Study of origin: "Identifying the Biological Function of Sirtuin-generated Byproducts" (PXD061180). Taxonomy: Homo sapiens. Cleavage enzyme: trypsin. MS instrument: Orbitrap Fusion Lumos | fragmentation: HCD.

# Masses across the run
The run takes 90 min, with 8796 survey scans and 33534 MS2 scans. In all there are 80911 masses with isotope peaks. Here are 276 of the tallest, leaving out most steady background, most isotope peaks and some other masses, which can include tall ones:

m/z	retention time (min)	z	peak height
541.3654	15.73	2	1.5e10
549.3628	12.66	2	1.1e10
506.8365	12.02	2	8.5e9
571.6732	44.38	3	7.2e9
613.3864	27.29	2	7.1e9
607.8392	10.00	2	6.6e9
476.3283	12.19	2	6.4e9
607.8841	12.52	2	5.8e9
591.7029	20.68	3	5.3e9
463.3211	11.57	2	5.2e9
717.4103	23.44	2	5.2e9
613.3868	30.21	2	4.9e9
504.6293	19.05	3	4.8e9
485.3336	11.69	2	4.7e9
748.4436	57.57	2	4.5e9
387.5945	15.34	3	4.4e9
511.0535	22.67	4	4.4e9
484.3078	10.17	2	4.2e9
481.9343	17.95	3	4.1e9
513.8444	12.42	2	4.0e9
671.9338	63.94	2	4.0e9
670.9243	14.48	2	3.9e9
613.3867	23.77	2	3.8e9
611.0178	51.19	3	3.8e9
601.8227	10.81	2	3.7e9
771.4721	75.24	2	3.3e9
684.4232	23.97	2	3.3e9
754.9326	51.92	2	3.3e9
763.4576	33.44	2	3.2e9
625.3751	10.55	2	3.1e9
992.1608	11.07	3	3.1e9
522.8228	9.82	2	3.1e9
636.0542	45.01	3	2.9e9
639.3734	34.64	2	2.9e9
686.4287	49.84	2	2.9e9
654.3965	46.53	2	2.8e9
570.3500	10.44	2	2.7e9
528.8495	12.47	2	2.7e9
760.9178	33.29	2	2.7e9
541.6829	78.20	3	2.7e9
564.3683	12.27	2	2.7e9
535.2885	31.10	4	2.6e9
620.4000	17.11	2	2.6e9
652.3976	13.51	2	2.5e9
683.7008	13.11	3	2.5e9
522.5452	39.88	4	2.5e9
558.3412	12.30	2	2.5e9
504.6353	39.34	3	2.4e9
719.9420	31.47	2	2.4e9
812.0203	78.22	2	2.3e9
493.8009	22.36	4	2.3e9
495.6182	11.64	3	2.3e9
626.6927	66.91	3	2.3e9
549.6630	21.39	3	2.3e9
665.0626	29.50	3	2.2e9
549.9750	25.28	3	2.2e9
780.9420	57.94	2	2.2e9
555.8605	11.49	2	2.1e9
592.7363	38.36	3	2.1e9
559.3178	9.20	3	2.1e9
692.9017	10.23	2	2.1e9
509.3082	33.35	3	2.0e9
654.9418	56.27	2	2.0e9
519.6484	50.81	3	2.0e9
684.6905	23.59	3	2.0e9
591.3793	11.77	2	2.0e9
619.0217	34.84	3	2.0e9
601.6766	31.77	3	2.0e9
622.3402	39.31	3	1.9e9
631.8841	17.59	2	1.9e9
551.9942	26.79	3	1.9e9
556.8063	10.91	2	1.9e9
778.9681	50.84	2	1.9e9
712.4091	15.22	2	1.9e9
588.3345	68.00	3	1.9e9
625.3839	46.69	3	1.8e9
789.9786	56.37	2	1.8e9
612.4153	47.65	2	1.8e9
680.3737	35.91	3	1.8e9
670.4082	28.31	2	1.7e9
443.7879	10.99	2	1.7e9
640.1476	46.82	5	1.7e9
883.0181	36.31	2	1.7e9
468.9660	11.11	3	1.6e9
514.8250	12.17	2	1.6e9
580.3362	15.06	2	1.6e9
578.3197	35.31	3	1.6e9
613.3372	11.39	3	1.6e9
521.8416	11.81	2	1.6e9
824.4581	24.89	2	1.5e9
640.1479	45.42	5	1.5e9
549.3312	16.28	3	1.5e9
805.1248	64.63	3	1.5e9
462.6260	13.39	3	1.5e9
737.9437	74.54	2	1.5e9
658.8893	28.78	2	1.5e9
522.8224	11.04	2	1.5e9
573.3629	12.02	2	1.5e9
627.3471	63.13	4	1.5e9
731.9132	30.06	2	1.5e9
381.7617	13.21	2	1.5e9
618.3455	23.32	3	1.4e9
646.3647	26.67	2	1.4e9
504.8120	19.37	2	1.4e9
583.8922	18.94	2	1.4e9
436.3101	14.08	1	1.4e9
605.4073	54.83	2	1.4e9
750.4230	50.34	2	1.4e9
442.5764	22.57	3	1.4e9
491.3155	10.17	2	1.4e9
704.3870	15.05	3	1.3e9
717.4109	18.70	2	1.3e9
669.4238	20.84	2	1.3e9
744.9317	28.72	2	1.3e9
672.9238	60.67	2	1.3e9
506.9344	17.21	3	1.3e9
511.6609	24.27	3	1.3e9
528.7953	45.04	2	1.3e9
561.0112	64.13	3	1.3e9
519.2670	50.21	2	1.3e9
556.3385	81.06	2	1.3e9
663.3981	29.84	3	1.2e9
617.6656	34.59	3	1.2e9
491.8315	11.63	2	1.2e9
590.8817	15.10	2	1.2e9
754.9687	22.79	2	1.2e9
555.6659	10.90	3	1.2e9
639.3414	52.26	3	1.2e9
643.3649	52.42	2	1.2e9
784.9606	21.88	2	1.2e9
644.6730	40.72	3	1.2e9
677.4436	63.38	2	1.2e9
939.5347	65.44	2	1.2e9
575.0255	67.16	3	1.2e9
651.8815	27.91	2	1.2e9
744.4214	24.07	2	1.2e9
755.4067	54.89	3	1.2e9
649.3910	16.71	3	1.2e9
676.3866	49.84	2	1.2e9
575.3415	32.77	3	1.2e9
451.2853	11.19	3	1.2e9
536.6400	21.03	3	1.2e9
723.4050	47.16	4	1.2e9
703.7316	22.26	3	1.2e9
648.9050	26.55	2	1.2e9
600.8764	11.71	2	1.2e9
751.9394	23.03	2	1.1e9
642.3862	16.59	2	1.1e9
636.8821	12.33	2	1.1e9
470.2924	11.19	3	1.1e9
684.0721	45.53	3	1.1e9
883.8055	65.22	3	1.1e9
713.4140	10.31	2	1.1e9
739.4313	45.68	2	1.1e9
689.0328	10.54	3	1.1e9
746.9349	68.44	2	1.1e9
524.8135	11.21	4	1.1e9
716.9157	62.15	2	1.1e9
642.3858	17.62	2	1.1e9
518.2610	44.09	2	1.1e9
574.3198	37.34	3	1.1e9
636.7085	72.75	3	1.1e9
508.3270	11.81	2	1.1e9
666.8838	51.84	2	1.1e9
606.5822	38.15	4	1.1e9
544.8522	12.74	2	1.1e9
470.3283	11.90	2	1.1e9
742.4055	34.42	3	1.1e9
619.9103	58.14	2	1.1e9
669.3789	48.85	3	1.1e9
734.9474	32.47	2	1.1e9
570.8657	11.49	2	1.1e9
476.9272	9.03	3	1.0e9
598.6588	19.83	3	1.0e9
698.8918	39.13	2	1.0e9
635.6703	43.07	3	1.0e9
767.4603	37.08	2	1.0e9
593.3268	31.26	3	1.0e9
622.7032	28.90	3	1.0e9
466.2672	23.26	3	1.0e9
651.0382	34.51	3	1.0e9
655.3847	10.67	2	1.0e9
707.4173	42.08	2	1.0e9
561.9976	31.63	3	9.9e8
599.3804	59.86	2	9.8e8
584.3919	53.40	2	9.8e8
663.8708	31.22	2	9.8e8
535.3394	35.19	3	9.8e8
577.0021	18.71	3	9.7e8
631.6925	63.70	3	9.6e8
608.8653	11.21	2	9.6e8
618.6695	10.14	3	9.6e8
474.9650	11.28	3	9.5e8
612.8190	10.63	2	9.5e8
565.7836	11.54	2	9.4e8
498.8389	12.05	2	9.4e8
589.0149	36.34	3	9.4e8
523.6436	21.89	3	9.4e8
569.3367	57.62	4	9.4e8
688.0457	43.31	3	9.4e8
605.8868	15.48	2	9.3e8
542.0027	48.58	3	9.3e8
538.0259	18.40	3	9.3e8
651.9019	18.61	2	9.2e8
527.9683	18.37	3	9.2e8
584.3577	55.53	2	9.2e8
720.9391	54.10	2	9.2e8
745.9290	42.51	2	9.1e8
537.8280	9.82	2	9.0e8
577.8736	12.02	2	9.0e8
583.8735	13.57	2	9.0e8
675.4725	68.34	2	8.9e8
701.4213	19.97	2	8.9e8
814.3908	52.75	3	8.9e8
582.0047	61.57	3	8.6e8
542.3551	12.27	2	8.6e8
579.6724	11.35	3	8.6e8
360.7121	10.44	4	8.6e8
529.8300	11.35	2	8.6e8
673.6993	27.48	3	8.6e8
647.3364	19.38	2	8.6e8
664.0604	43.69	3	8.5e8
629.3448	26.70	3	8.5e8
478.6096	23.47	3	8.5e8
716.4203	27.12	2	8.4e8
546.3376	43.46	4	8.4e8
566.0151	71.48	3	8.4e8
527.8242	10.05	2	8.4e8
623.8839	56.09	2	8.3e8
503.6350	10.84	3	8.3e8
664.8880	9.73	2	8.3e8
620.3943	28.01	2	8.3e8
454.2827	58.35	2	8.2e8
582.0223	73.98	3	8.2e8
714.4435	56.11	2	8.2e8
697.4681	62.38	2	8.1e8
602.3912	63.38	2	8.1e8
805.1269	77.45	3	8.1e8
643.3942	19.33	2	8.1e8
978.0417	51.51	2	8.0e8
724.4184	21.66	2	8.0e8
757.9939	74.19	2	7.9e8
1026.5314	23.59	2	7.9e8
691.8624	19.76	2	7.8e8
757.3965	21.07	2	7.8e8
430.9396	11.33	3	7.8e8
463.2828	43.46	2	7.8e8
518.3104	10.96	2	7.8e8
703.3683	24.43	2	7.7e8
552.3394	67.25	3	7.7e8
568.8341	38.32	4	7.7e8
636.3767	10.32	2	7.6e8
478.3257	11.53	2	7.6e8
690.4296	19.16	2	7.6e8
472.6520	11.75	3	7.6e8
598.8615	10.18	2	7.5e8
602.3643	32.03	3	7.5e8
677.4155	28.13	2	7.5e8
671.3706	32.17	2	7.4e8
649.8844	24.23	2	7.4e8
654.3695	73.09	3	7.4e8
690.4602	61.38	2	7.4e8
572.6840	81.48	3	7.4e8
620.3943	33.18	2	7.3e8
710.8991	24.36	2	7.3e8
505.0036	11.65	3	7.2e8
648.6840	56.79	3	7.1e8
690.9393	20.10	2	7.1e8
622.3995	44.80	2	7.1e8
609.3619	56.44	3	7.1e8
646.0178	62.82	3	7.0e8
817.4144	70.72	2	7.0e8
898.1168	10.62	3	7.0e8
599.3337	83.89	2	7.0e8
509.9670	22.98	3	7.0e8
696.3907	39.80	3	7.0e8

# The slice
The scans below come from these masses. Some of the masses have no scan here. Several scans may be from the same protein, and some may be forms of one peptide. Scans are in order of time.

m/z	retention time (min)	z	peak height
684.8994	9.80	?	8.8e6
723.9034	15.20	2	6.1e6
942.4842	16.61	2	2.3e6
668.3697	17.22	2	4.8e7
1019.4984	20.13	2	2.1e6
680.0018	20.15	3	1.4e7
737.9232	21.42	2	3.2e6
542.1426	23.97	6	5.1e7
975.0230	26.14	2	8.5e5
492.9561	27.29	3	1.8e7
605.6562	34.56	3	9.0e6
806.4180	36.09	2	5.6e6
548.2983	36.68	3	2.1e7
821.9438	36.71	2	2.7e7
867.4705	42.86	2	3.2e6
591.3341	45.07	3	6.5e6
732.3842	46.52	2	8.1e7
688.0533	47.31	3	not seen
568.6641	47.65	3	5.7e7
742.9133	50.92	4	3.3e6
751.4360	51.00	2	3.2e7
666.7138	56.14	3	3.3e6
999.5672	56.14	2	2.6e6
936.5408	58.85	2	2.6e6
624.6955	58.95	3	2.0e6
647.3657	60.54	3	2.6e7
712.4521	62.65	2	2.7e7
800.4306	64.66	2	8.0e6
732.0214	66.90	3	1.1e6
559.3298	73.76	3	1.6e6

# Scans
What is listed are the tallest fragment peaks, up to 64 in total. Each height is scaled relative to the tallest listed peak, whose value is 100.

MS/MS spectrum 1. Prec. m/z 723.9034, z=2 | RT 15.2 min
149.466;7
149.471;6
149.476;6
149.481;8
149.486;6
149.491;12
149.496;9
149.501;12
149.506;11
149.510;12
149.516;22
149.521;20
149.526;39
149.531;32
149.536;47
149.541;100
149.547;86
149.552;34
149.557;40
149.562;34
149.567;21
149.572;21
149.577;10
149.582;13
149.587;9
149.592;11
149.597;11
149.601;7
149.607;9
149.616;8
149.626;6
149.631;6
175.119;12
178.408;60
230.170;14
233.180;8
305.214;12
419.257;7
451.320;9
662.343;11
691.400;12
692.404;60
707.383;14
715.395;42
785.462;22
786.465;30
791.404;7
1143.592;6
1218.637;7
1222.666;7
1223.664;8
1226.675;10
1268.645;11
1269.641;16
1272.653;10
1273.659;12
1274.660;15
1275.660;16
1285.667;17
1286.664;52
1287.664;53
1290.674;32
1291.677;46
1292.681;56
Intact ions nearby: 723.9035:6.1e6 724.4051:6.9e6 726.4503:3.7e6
Explained peaks:
y_1	175.119
y_8	785.462
b_1	419.257
b_3	662.343
parent-NH3^2	715.395
cleaved tag	305.214
First choice: [TMTpro]-NQDAGLAQGLR, 90%
Source protein: FK506-binding protein-like (FKBPL, Q9UIM3)

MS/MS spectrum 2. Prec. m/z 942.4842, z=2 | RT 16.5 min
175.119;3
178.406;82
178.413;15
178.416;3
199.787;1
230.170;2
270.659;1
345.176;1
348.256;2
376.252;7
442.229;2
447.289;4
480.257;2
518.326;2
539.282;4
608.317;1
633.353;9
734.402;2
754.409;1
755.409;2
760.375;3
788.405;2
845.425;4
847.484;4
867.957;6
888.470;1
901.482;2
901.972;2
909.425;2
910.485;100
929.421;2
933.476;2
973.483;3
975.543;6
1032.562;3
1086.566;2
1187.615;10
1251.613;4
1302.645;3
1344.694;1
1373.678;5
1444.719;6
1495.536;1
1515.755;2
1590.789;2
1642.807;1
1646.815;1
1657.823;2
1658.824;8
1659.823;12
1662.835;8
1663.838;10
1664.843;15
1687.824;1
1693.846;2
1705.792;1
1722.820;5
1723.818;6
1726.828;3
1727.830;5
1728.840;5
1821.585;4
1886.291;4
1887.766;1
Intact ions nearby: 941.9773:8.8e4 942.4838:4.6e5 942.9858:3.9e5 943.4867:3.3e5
Explained peaks:
y_1	175.119
y_4	480.257
y_5	608.317
y_8	909.425
y_11	1251.613
b_1	376.252
b_2	447.289
b_3	518.326
b_4	633.353
b_5	734.402
b_6	847.484
b_7	975.543
b_8	1032.562
y_7-CH4SO	788.405
y_8-CH4SO	845.425
y_9-CH4SO	973.483
y_10-CH4SO	1086.566
y_11-CH4SO	1187.615
y_12-CH4SO	1302.645
y_13-CH4SO	1373.678
y_14-CH4SO	1444.719
a_1	348.256
parent-CH4SO^2	910.485
parent-H2O^2	933.476
First choice: [TMTpro]-AAADTLQGPM[Oxidation]QAAYR, 90%
Source protein: Enhancer of mRNA-decapping protein 4 (EDC4, Q6P2E9)

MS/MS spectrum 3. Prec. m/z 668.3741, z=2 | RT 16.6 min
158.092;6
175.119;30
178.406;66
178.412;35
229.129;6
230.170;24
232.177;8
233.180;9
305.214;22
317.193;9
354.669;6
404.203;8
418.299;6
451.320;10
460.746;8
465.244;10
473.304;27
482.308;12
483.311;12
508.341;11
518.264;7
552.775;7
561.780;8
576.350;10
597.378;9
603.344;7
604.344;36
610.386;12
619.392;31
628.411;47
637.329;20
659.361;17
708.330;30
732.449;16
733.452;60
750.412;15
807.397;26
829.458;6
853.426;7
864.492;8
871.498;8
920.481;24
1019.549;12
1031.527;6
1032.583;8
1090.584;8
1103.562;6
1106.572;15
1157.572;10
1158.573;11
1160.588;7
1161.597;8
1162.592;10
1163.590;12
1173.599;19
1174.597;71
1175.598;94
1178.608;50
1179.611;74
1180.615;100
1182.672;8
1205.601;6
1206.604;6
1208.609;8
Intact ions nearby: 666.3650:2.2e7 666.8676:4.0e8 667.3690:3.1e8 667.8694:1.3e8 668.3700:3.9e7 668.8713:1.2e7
Explained peaks:
y_1	175.119
y_3	317.193
y_6	628.411
y_8	871.498
b_1	465.244
b_3	708.330
b_4	807.397
b_5	920.481
b_6	1019.549
b_7	1090.584
y_1-NH3	158.092
y_2-NH3	229.129
parent-H2O^2	659.361
cleaved tag	305.214
First choice: [TMTpro]-C[Carbamidomethyl]QDVIVAAR, 99%
Source protein: Centromere/kinetochore protein zw10 homolog (ZW10, O43264)

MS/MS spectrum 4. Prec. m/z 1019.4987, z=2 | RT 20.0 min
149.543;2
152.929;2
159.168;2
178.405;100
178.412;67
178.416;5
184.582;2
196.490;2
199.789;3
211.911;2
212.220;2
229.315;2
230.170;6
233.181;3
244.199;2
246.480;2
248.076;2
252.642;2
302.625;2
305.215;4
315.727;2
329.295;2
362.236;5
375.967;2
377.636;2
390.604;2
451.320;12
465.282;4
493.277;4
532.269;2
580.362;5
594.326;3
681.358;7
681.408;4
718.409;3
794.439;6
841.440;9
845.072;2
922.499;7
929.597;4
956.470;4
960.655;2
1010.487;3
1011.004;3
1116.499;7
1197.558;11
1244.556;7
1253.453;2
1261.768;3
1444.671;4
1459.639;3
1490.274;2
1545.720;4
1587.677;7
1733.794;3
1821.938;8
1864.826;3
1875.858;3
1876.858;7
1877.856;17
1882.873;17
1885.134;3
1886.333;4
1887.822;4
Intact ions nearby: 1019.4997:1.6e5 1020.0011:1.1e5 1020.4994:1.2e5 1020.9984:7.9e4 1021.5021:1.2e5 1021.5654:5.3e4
Explained peaks:
y_1	451.320
y_2	580.362
y_3	681.408
y_4	841.440
y_5	956.470
y_6	1116.499
y_7	1244.556
y_9	1444.671
y_10	1545.720
b_1	362.236
b_2	493.277
b_3	594.326
b_4	681.358
b_5	794.439
b_6	922.499
b_8	1197.558
b_11	1587.677
a_2	465.282
parent-H2O^2	1010.487
cleaved tag	305.215
First choice: [TMTpro]-GMTSLQC[Carbamidomethyl]DC[Carbamidomethyl]TEK[TMTpro], 99%
Source protein: DCN1-like protein 5 (DCUN1D5, Q9BTE7)

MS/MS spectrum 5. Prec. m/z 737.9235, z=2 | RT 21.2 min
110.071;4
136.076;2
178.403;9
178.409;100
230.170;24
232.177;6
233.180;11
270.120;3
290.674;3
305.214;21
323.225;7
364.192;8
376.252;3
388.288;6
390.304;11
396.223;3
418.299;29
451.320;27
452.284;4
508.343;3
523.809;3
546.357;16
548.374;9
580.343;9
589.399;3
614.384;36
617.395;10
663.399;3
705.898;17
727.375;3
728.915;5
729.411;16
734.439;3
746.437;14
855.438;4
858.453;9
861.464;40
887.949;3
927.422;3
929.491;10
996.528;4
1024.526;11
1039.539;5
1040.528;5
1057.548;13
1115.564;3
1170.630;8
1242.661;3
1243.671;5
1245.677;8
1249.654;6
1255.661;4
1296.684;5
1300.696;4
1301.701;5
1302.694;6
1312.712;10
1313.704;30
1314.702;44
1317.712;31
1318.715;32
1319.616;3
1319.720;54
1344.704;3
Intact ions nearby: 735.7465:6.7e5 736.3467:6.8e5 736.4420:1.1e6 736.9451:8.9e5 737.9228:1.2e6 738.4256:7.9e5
Explained peaks:
y_1	451.320
y_2	614.384
y_3	729.411
y_4	858.453
y_5	929.491
y_6	1057.548
b_1	418.299
b_2	546.357
b_3	617.395
b_4	746.437
b_5	861.464
b_6	1024.526
y_6-H2O	1039.539
y_6-NH3	1040.528
a_1	390.304
a_3	589.399
a_6	996.528
parent-H2O^2	728.915
immonium Y	136.076
cleaved tag	305.214
First choice: [TMTpro]-LQAEDYK[TMTpro], 99%
Source protein: Sphingomyelin phosphodiesterase 4 (SMPD4, Q9NXE4)

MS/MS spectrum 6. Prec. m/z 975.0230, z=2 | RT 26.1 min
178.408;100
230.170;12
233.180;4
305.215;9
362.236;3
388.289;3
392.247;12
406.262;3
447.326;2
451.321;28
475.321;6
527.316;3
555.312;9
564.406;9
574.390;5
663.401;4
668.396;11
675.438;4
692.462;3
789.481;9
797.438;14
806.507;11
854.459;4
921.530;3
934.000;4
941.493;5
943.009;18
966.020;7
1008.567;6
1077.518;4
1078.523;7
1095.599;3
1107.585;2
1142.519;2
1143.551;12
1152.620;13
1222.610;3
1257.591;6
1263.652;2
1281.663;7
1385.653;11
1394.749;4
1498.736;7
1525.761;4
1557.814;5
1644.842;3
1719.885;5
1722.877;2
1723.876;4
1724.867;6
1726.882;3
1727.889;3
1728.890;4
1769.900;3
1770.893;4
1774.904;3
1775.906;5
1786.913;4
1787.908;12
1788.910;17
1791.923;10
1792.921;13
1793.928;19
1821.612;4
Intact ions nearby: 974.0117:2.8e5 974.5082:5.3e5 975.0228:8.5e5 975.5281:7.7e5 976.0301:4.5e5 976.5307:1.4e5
Explained peaks:
y_1	451.321
y_2	564.406
y_3	692.462
y_4	806.507
y_5	921.530
y_6	1008.567
y_7	1095.599
y_8	1152.620
y_9	1281.663
y_10	1394.749
y_11	1557.814
b_1	392.247
b_2	555.312
b_3	668.396
b_4	797.438
b_5	854.459
b_6	941.493
b_8	1143.551
b_9	1257.591
b_10	1385.653
b_11	1498.736
y_3-NH3	675.438
y_4-NH3	789.481
y_9-H2O	1263.652
a_2	527.316
parent-H2O^2	966.020
cleaved tag	305.215
First choice: [TMTpro]-SYLEGSSDNQLK[TMTpro], 99%
Source protein: Probable ATP-dependent RNA helicase DDX20 (DDX20, Q9UHI6)

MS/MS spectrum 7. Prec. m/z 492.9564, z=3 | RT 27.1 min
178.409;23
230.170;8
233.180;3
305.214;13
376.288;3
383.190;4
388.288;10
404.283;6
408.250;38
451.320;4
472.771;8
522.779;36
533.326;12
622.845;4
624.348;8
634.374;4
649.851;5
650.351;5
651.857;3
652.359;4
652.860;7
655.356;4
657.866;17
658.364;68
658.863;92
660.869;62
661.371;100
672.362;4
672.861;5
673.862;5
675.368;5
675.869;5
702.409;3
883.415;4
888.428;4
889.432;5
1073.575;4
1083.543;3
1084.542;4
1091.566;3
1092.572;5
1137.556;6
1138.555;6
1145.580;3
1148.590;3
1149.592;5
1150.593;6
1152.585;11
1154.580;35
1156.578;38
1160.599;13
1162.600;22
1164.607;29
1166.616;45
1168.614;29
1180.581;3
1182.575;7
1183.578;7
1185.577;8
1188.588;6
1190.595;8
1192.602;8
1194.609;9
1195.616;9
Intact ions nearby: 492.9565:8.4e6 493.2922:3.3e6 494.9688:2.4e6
Explained peaks:
y_5	702.409
y_6^2	408.250
y_7^2	472.771
y_8	1073.575
b_1	404.283
b_2	533.326
a_1	376.288
a_3	634.374
cleaved tag	305.214
First choice: [TMTpro]-VEELQRSRR, 45%
Source protein: Oxysterol-binding protein-related protein 6 (OSBPL6, Q9BZF3), if the peptide is right

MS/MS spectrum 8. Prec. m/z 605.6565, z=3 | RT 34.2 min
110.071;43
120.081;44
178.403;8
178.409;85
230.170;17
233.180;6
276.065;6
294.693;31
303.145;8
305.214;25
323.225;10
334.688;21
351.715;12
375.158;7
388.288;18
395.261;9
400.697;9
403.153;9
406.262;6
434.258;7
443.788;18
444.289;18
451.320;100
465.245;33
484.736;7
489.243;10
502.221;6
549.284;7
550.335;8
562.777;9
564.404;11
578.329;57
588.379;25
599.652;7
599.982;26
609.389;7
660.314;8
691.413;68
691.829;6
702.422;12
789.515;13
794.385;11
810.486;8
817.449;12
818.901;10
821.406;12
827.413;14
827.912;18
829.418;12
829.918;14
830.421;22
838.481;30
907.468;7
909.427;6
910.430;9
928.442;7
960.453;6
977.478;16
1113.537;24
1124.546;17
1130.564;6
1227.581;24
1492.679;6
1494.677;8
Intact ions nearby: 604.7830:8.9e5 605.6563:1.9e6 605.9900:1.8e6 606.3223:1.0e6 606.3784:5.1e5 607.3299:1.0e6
Explained peaks:
y_1	451.320
y_2	588.379
y_2^2	294.693
y_3	702.422
y_3^2	351.715
y_4	817.449
y_5	977.478
y_5^2	489.243
y_6	1124.546
y_6^2	562.777
b_1	465.245
b_2	578.329
b_3	691.413
b_4	838.481
b_6	1113.537
b_7	1227.581
y_5-NH3	960.453
a_2	550.335
a_4	810.486
parent-H2O^3	599.652
parent-NH3^3	599.982
C[Carbamidomethyl]D internal	276.065
immonium H	110.071
immonium F	120.081
cleaved tag	305.214
First choice: [TMTpro]-C[Carbamidomethyl]LLFC[Carbamidomethyl]DNHK[TMTpro], 99%
Source protein: Enhancer of mRNA-decapping protein 4 (EDC4, Q6P2E9)

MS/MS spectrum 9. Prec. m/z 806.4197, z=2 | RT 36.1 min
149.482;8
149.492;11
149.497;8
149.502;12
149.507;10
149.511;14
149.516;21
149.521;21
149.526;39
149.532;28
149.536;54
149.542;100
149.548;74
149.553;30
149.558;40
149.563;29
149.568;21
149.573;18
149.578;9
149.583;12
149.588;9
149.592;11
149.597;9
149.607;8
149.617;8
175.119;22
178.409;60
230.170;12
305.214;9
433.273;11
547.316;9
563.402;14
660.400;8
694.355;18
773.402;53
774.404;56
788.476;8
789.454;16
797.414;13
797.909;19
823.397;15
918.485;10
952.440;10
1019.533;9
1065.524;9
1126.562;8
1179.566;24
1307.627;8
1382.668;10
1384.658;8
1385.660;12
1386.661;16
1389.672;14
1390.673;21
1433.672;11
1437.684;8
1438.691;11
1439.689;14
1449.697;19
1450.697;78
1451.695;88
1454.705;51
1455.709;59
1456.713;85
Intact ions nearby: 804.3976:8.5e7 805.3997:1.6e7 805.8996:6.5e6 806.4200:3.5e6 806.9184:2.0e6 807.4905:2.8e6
Explained peaks:
y_1	175.119
y_6	694.355
y_7	823.397
y_8	952.440
y_9	1065.524
y_10	1179.566
b_1	433.273
b_2	547.316
b_3	660.400
b_5	918.485
b_6	1019.533
parent-H2O^2	797.414
parent-NH3^2	797.909
cleaved tag	305.214
First choice: [TMTpro]-QNLEETMSSLR, 90%
Source protein: Neuron navigator 1 (NAV1, Q8NEY1) (or a close relative)

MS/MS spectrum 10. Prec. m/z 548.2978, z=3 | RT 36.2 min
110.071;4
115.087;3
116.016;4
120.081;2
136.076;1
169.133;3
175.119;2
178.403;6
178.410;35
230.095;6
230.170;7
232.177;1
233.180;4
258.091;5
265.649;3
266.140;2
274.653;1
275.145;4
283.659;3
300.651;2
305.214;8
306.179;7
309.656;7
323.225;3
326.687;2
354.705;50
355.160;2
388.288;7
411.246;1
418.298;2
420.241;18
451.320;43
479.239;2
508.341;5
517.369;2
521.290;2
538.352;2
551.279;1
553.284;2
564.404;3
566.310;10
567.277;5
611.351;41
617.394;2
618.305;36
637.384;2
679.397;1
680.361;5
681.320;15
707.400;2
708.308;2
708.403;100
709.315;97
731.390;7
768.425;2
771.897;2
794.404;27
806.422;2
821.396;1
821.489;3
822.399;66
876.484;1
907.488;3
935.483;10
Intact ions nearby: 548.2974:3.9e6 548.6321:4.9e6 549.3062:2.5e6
Explained peaks:
y_1	451.320
y_2	611.351
y_2^2	306.179
y_3	708.403
y_3^2	354.705
y_4	821.489
y_4^2	411.246
b_1	420.241
b_3	709.315
b_4	822.399
b_5	935.483
a_2	521.290
a_3	681.320
a_4	794.404
a_5	907.488
PC[Carbamidomethyl]-CO internal	230.095
PC[Carbamidomethyl] internal	258.091
cleaved tag	305.214
First choice: [TMTpro]-DEC[Carbamidomethyl]LLPC[Carbamidomethyl]K[TMTpro], 99%
Source protein: Nuclear protein localization protein 4 homolog (NPLOC4, Q8TAT6)
Likely also present: [TMTpro]-M[Oxidation]DIPVMEGK[TMTpro], 3+, precursor 548.64. Ions: y_2 508.341, b_2 567.277, y_3 637.384, b_3 680.361, y_4 768.425, b_5 876.484

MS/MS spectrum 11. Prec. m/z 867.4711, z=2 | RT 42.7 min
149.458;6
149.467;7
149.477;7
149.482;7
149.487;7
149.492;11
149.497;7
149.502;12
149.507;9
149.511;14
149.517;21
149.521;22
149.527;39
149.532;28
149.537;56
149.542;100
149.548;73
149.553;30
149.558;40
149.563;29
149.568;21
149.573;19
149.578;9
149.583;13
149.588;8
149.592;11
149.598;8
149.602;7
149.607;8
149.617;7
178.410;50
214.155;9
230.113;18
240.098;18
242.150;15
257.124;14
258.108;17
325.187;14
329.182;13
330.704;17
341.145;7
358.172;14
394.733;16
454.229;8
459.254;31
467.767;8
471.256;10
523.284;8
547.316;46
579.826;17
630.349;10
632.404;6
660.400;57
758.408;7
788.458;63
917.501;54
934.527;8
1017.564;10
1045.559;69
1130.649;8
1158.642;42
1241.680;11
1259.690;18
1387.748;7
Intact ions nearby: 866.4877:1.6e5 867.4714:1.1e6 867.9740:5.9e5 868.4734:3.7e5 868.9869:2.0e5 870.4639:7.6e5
Explained peaks:
b_3	547.316
b_4	660.400
b_5	788.458
b_6	917.501
b_7	1045.559
b_8	1158.642
b_9	1259.690
b_10	1387.748
y_3-H2O	329.182
b_9-H2O	1241.680
a_4	632.404
a_7	1017.564
a_8	1130.649
TQQ internal	358.172
QLTQ internal	471.256
First choice: [TMTpro]-GGQLQEQLTQQLS, 99%
Source protein: Enhancer of mRNA-decapping protein 4 (EDC4, Q6P2E9)

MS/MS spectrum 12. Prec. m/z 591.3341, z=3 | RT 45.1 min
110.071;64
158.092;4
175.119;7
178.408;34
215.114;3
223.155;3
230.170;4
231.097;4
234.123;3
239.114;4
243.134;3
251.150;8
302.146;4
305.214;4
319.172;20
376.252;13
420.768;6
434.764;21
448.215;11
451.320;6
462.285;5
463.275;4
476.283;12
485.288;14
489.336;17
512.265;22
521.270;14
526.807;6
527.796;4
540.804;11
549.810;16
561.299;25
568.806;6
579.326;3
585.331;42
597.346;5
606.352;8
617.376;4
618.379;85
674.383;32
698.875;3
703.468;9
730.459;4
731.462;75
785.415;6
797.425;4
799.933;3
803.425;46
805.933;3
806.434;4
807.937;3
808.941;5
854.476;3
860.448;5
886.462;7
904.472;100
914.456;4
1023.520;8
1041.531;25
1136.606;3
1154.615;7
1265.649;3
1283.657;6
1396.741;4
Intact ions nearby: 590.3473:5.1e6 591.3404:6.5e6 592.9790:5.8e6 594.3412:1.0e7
Explained peaks:
y_1	175.119
y_3	319.172
y_4	448.215
y_5	561.299
y_6	674.383
y_7	803.425
y_8	904.472
y_9	1041.531
y_9^2	521.270
y_10	1154.615
y_11	1283.657
y_12	1396.741
y_12^2	698.875
b_1	376.252
b_2	489.336
b_3	618.379
b_4	731.462
b_5^2	434.764
b_6^2	485.288
b_7^2	549.810
b_8^2	606.352
y_1-NH3	158.092
y_2-NH3	215.114
y_3-NH3	302.146
y_7-H2O	785.415
y_8-H2O	886.462
y_9-H2O	1023.520
y_9-H2O^2	512.265
y_10-H2O	1136.606
y_10-H2O^2	568.806
y_11-H2O	1265.649
b_6-H2O^2	476.283
b_7-H2O^2	540.804
b_8-H2O^2	597.346
a_4	703.468
parent-H2O^3	585.331
LH-CO internal	223.155
TE internal	231.097
HT internal	239.114
LE internal	243.134
LH internal	251.150
immonium H	110.071
cleaved tag	305.214
First choice: [TMTpro]-ALELHTELLESGR, 99%
Source protein: RAB11-binding protein RELCH (RELCH, Q9P260)

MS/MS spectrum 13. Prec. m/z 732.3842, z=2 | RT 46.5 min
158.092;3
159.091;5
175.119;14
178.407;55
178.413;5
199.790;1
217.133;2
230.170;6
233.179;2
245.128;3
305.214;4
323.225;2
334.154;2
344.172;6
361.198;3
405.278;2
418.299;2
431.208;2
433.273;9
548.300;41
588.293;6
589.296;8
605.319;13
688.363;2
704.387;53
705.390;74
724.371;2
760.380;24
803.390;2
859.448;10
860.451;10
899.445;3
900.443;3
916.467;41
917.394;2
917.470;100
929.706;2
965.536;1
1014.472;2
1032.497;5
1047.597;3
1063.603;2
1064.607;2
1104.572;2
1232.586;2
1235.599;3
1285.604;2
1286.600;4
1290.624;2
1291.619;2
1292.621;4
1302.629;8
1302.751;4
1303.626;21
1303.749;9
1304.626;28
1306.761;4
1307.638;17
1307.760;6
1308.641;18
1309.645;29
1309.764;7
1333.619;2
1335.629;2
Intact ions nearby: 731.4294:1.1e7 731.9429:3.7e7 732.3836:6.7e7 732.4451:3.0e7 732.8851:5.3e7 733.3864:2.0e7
Explained peaks:
y_1	175.119
y_2	361.198
y_4	605.319
y_5	704.387
y_7	916.467
b_1	433.273
b_2	548.300
b_4	760.380
b_5	859.448
y_1-NH3	158.092
y_2-NH3	344.172
y_4-NH3	588.293
y_7-NH3	899.445
y_8-NH3	1014.472
a_1	405.278
PFW internal	431.208
immonium W	159.091
cleaved tag	305.214
b_5 M+1	860.451
y_7-NH3 M+1	900.443
First choice: [TMTpro]-QDPDVPFWR, 99%
Source protein: Enhancer of mRNA-decapping protein 4 (EDC4, Q6P2E9)

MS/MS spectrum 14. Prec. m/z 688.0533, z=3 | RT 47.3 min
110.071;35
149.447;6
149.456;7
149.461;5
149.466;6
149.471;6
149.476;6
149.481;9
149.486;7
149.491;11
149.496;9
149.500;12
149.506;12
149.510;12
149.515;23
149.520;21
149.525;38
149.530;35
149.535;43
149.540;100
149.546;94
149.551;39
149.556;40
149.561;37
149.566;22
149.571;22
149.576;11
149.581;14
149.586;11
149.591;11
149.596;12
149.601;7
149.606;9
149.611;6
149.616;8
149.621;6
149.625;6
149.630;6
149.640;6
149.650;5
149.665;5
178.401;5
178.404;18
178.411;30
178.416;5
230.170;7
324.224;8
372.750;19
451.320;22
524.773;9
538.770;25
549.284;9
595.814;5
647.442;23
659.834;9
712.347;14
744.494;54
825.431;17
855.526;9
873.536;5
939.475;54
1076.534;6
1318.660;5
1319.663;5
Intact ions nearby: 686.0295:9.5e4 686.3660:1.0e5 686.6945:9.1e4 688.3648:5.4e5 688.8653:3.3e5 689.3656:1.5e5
Explained peaks:
y_1	451.320
y_3	647.442
y_3^2	324.224
y_4	744.494
y_4^2	372.750
y_5	873.536
b_2	549.284
b_3	712.347
b_4	825.431
b_5	939.475
b_6	1076.534
b_6^2	538.770
b_8	1318.660
b_8^2	659.834
y_5-H2O	855.526
immonium H	110.071
b_8 M+1	1319.663
First choice: [TMTpro]-EDYLNHLEPPVK[TMTpro], 99%
Source protein: Nuclear protein localization protein 4 homolog (NPLOC4, Q8TAT6)

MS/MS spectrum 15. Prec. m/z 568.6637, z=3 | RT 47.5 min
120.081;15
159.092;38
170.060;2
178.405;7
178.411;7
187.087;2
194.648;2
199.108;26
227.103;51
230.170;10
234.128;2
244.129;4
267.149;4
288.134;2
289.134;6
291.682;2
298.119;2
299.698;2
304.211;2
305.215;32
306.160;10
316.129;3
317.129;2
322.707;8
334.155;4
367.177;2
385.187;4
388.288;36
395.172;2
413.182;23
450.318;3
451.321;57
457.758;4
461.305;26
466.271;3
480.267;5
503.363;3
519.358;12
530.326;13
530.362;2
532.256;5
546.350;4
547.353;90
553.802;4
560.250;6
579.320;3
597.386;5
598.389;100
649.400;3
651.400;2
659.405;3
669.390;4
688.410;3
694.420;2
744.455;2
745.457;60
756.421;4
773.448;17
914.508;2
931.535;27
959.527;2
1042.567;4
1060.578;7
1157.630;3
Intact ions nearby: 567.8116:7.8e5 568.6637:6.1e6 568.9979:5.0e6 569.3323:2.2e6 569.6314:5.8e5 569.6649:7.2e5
Explained peaks:
y_1	451.321
y_2	598.389
y_2^2	299.698
y_3	745.457
y_4	931.535
y_4^2	466.271
y_5	1060.578
y_6	1157.630
y_6^2	579.320
b_2	547.353
b_3^2	322.707
b_4	773.448
b_5	959.527
b_5^2	480.267
b_6^2	553.802
y_4-NH3	914.508
y_4-NH3^2	457.758
y_5-H2O	1042.567
b_2-NH3	530.326
b_4-NH3	756.421
a_2	519.358
PE-CO internal	199.108
PE internal	227.103
EW-CO internal	288.134
EW-H2O internal	298.119
WF-CO internal	306.160
EW internal	316.129
WF internal	334.155
PEW-H2O internal	395.172
PEW internal	413.182
K[TMTpro]P internal	530.362
PEWF internal	560.250
K[TMTpro]PE internal	659.405
immonium F	120.081
immonium W	159.092
cleaved tag	305.215
First choice: NK[TMTpro]PEWFFK[TMTpro], 99%
Source protein: Glutathione S-transferase omega-1 (GSTO1, P78417)

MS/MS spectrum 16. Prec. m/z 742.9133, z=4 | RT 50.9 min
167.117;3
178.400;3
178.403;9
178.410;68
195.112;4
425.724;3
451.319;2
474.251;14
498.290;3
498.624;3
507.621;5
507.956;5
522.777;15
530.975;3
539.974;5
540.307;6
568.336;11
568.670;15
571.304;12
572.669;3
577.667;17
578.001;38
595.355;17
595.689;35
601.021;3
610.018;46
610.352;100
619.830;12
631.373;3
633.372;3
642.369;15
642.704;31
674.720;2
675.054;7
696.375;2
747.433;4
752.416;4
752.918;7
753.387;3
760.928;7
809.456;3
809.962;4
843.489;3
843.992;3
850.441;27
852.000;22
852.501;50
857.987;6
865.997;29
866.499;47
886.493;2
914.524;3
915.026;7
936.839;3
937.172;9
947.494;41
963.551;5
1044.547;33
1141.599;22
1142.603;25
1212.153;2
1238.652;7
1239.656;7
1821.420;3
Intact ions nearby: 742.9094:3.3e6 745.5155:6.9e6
Explained peaks:
y_7	753.387
y_8	850.441
y_8^2	425.724
y_9	947.494
y_9^2	474.251
y_10	1044.547
y_10^2	522.777
y_11	1141.599
y_11^2	571.304
y_12	1238.652
y_12^2	619.830
b_11^2	760.928
b_11^3	507.621
b_12^2	809.456
b_12^3	539.974
b_13^2	865.997
b_13^3	577.667
b_14^2	914.524
b_14^3	610.018
b_15^3	642.369
b_16^3	674.720
b_11-NH3^2	752.416
b_11^3 M+1	507.956
b_12^3 M+1	540.307
b_14^3 M+1	610.352
b_15^3 M+1	642.704
b_11-NH3^2 M+1	752.918
b_12^2 M+1	809.962
b_13^2 M+1	866.499
y_11 M+1	1142.603
y_12 M+1	1239.656
First choice: [TMTpro]-SRPPEERPPGLPLPPPPPSSSAVFR, 90%
Source protein: Protein PRRC2A (PRRC2A, P48634)

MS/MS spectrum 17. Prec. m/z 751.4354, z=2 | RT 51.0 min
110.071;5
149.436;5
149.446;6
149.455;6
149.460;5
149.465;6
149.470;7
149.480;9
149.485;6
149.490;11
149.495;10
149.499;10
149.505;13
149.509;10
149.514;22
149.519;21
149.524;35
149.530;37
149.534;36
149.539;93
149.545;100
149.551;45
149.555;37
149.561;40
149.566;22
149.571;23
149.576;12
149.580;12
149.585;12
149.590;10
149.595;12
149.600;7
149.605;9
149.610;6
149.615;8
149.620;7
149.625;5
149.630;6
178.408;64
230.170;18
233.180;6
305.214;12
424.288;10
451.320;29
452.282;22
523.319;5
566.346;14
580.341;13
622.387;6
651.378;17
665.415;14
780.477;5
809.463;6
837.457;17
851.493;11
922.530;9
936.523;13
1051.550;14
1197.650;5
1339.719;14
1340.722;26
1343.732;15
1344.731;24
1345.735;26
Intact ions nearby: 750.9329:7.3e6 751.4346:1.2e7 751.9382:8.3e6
Explained peaks:
y_1	451.320
y_2	566.346
y_3	665.415
y_4	851.493
y_5	922.530
b_1	452.282
b_2	580.341
b_3	651.378
b_4	837.457
b_5	936.523
b_6	1051.550
a_1	424.288
a_4	809.463
cleaved tag	305.214
First choice: [TMTpro]-FQAWVDK[TMTpro], 99%
Source protein: Paired amphipathic helix protein Sin3a (SIN3A, Q96ST3)

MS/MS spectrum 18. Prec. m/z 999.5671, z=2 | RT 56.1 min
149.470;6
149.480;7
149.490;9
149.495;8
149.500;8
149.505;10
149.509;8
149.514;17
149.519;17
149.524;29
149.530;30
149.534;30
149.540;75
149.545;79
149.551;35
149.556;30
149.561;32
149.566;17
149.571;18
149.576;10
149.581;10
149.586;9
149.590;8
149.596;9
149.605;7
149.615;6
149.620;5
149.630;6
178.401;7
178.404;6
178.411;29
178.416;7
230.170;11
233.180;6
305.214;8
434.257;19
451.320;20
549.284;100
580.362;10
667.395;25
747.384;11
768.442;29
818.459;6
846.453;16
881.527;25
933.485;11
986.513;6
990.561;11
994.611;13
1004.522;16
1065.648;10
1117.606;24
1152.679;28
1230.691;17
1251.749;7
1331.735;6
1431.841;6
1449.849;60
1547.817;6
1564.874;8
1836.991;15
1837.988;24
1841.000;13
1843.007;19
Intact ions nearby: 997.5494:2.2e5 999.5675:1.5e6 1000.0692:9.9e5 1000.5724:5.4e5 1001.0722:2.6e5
Explained peaks:
y_1	451.320
y_2	580.362
y_3	667.395
y_4	768.442
y_5	881.527
y_6	994.611
y_7	1065.648
y_8	1152.679
y_9	1251.749
y_11	1449.849
y_12	1564.874
b_1	434.257
b_2	549.284
b_4	747.384
b_5	846.453
b_6	933.485
b_7	1004.522
b_8	1117.606
b_9	1230.691
b_10	1331.735
b_12	1547.817
y_11-H2O	1431.841
b_7-H2O	986.513
a_5	818.459
parent-H2O^2	990.561
cleaved tag	305.214
First choice: [TMTpro]-EDPTVSALLTSEK[TMTpro], 99%
Source protein: Glutathione S-transferase omega-1 (GSTO1, P78417)

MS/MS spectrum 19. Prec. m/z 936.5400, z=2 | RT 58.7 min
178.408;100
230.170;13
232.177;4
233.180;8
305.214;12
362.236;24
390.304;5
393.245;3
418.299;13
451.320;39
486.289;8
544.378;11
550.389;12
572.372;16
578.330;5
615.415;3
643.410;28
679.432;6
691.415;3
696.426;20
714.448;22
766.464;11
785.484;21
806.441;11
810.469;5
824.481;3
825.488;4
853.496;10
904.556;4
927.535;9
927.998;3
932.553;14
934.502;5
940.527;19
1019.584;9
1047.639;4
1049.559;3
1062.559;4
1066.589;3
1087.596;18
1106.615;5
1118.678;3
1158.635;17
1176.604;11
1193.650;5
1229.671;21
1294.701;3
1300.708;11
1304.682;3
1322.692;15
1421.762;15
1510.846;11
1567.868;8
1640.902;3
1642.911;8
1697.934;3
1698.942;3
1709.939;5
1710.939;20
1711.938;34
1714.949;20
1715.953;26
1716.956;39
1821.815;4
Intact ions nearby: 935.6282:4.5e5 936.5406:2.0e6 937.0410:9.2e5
Explained peaks:
y_1	451.320
y_2	550.389
y_3	679.432
y_4	766.464
y_5	853.496
y_6	940.527
y_7	1087.596
y_8	1158.635
y_9	1229.671
y_10	1300.708
y_12	1510.846
b_1	362.236
b_3	572.372
b_4	643.410
b_5	714.448
b_6	785.484
b_7	932.553
b_8	1019.584
b_9	1106.615
b_10	1193.650
b_11	1322.692
b_12	1421.762
b_11-H2O	1304.682
a_3	544.378
a_4	615.415
a_7	904.556
a_11	1294.701
parent-H2O^2	927.535
cleaved tag	305.214
First choice: [TMTpro]-GPLAAAFSSSEVK[TMTpro], 99%
Source protein: Centromere/kinetochore protein zw10 homolog (ZW10, O43264)

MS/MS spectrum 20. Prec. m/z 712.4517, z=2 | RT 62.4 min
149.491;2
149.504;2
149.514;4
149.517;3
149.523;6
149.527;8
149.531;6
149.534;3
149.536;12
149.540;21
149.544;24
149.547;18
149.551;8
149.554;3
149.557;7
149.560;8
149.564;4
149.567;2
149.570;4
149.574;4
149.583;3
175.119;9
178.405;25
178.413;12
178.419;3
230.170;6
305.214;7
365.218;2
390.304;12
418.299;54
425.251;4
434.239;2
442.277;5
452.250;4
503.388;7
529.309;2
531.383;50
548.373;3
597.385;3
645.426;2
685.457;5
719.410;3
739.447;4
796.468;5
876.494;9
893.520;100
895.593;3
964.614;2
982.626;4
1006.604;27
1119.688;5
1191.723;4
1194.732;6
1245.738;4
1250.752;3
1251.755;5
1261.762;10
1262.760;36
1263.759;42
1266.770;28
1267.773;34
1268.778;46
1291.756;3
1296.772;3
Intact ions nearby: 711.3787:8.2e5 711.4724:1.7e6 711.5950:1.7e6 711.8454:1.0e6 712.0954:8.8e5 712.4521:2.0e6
Explained peaks:
y_1	175.119
y_4	442.277
y_5	529.309
y_7	739.447
y_8	796.468
y_9	893.520
y_10	1006.604
b_1	418.299
b_2	531.383
b_4	685.457
b_6	895.593
b_7	982.626
y_4-NH3	425.251
y_9-NH3	876.494
b_7-H2O	964.614
a_1	390.304
a_2	503.388
IPGP internal	365.218
PGPLS internal	452.250
cleaved tag	305.214
First choice: [TMTpro]-LIPGPLSPVAR, 99%
Source protein: Protein PRRC2A (PRRC2A, P48634)

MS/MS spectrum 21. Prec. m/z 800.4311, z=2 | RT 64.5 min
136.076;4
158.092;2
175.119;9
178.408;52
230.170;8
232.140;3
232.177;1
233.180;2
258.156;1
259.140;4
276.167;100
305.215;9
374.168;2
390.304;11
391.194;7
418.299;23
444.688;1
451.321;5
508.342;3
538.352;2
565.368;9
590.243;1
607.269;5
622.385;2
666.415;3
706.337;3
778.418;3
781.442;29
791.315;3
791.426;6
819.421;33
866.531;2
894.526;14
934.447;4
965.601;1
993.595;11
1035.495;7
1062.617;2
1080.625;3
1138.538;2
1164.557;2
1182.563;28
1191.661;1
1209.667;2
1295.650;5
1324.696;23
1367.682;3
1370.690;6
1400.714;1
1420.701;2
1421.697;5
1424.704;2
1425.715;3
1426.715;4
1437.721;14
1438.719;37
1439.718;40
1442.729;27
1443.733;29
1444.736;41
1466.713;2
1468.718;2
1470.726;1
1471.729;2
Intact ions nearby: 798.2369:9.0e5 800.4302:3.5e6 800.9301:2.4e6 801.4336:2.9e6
Explained peaks:
y_1	175.119
y_2	276.167
y_3	391.194
y_5	607.269
y_6	706.337
y_7	819.421
y_8	934.447
y_9	1035.495
y_10	1182.563
b_1	418.299
b_2	565.368
b_3	666.415
b_4	781.442
b_5	894.526
b_6	993.595
b_7	1080.625
b_8	1209.667
b_9	1324.696
y_1-NH3	158.092
y_2-H2O	258.156
y_2-NH3	259.140
y_3-NH3	374.168
y_5-NH3	590.243
y_10-H2O	1164.557
b_7-H2O	1062.617
b_8-H2O	1191.661
a_1	390.304
a_5	866.531
a_6	965.601
parent-H2O^2	791.426
cleaved tag	305.215
First choice: [TMTpro]-IFTDLVSEDTR, 99%
Source protein: Nuclear protein localization protein 4 homolog (NPLOC4, Q8TAT6)

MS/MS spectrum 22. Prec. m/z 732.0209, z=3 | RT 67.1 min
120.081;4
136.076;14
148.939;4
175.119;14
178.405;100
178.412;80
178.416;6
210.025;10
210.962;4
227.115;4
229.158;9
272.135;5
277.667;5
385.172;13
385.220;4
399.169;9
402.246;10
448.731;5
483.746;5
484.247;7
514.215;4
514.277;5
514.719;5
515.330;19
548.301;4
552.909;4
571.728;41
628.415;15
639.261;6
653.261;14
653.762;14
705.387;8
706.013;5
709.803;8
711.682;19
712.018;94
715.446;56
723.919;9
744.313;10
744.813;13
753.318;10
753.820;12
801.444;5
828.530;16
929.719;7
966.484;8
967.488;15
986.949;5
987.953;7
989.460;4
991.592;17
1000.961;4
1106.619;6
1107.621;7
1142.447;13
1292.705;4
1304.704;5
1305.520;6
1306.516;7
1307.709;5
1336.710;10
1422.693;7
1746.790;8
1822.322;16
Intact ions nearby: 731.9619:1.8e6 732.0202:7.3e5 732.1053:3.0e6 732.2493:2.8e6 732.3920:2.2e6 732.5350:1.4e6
Explained peaks: none
First choice: unknown

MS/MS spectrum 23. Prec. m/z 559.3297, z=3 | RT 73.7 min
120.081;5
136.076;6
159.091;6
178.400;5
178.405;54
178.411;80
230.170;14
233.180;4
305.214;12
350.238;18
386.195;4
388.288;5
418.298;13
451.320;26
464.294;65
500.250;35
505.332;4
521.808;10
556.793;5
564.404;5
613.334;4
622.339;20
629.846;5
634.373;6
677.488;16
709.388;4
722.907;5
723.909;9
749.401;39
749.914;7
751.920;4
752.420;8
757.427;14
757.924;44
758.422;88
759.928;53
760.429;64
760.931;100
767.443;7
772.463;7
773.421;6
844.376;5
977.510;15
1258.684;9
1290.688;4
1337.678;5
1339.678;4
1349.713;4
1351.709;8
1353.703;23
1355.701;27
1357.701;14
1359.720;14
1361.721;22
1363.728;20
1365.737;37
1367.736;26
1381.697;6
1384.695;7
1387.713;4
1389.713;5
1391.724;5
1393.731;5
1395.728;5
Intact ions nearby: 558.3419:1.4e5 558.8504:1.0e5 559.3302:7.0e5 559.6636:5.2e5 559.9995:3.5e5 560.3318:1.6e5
Explained peaks:
y_1	451.320
y_2	564.404
y_3	677.488
y_5^2	464.294
y_6^2	521.808
y_8	1258.684
y_8^2	629.846
b_1	418.298
b_2	505.332
b_3	634.373
b_4	749.401
cleaved tag	305.214
First choice: [TMTpro]-LSEDIDLLK[TMTpro] with a sodium ion in place of a proton (+21.982 Da) (unlocalised), 90%
Source protein: Centromere/kinetochore protein zw10 homolog (ZW10, O43264)

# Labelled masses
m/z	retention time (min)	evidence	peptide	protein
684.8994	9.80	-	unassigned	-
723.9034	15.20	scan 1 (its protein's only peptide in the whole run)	[TMTpro]-NQDAGLAQGLR	FKBPL (rests on one peptide)
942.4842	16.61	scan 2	[TMTpro]-AAADTLQGPM[Oxidation]QAAYR	EDC4
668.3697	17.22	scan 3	[TMTpro]-C[Carbamidomethyl]QDVIVAAR	ZW10
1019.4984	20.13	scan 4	[TMTpro]-GMTSLQC[Carbamidomethyl]DC[Carbamidomethyl]TEK[TMTpro]	DCUN1D5
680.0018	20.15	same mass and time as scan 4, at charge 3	[TMTpro]-GMTSLQC[Carbamidomethyl]DC[Carbamidomethyl]TEK[TMTpro]	DCUN1D5
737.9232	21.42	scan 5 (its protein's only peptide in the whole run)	[TMTpro]-LQAEDYK[TMTpro]	SMPD4 (rests on one peptide)
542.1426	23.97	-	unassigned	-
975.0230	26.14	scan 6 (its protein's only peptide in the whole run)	[TMTpro]-SYLEGSSDNQLK[TMTpro]	DDX20 (rests on one peptide)
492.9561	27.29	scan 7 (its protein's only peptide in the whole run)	[TMTpro]-VEELQRSRR (only a guess)	OSBPL6, if the peptide is right (rests on one peptide)
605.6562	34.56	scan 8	[TMTpro]-C[Carbamidomethyl]LLFC[Carbamidomethyl]DNHK[TMTpro]	EDC4
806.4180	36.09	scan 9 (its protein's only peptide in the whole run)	[TMTpro]-QNLEETMSSLR	NAV1 (or a close relative) (rests on one peptide)
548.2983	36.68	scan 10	[TMTpro]-DEC[Carbamidomethyl]LLPC[Carbamidomethyl]K[TMTpro]	NPLOC4
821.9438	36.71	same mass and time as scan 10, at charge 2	[TMTpro]-DEC[Carbamidomethyl]LLPC[Carbamidomethyl]K[TMTpro]	NPLOC4
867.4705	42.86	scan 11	[TMTpro]-GGQLQEQLTQQLS	EDC4
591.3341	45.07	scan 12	[TMTpro]-ALELHTELLESGR	RELCH
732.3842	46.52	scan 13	[TMTpro]-QDPDVPFWR	EDC4
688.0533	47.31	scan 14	[TMTpro]-EDYLNHLEPPVK[TMTpro]	NPLOC4
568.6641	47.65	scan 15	NK[TMTpro]PEWFFK[TMTpro]	GSTO1
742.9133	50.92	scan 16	[TMTpro]-SRPPEERPPGLPLPPPPPSSSAVFR	PRRC2A
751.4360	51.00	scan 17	[TMTpro]-FQAWVDK[TMTpro]	SIN3A
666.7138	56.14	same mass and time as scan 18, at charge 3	[TMTpro]-EDPTVSALLTSEK[TMTpro]	GSTO1
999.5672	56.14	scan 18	[TMTpro]-EDPTVSALLTSEK[TMTpro]	GSTO1
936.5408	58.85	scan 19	[TMTpro]-GPLAAAFSSSEVK[TMTpro]	ZW10
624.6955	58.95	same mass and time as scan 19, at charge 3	[TMTpro]-GPLAAAFSSSEVK[TMTpro]	ZW10
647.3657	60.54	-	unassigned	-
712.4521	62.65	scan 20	[TMTpro]-LIPGPLSPVAR	PRRC2A
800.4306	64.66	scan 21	[TMTpro]-IFTDLVSEDTR	NPLOC4
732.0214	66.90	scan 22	unassigned	-
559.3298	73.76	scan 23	[TMTpro]-LSEDIDLLK[TMTpro] and a sodium ion in place of a proton (+21.982 Da), position not fixed by the fragments	ZW10

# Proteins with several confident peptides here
- Scans 2, 8, 11 and 13: 4 peptides of Enhancer of mRNA-decapping protein 4 (EDC4, Q6P2E9). These scans cover residues 350-358, 360-368, 1016-1028 and 1101-1115 of its 1401 residues.
- Scans 3, 19 and 23: 3 peptides of Centromere/kinetochore protein zw10 homolog (ZW10, O43264). These scans cover residues 66-74, 404-412 and 746-758 of its 779 residues.
- Scans 10, 14 and 21: 3 peptides of Nuclear protein localization protein 4 homolog (NPLOC4, Q8TAT6). These scans cover residues 149-160, 311-321 and 397-404 of its 608 residues.
- Scans 15 and 18: 2 peptides of Glutathione S-transferase omega-1 (GSTO1, P78417). These scans cover residues 58-65 and 208-220 of its 241 residues.
- Scans 16 and 20: 2 peptides of Protein PRRC2A (PRRC2A, P48634). These scans cover residues 1213-1223 and 1440-1464 of its 2157 residues.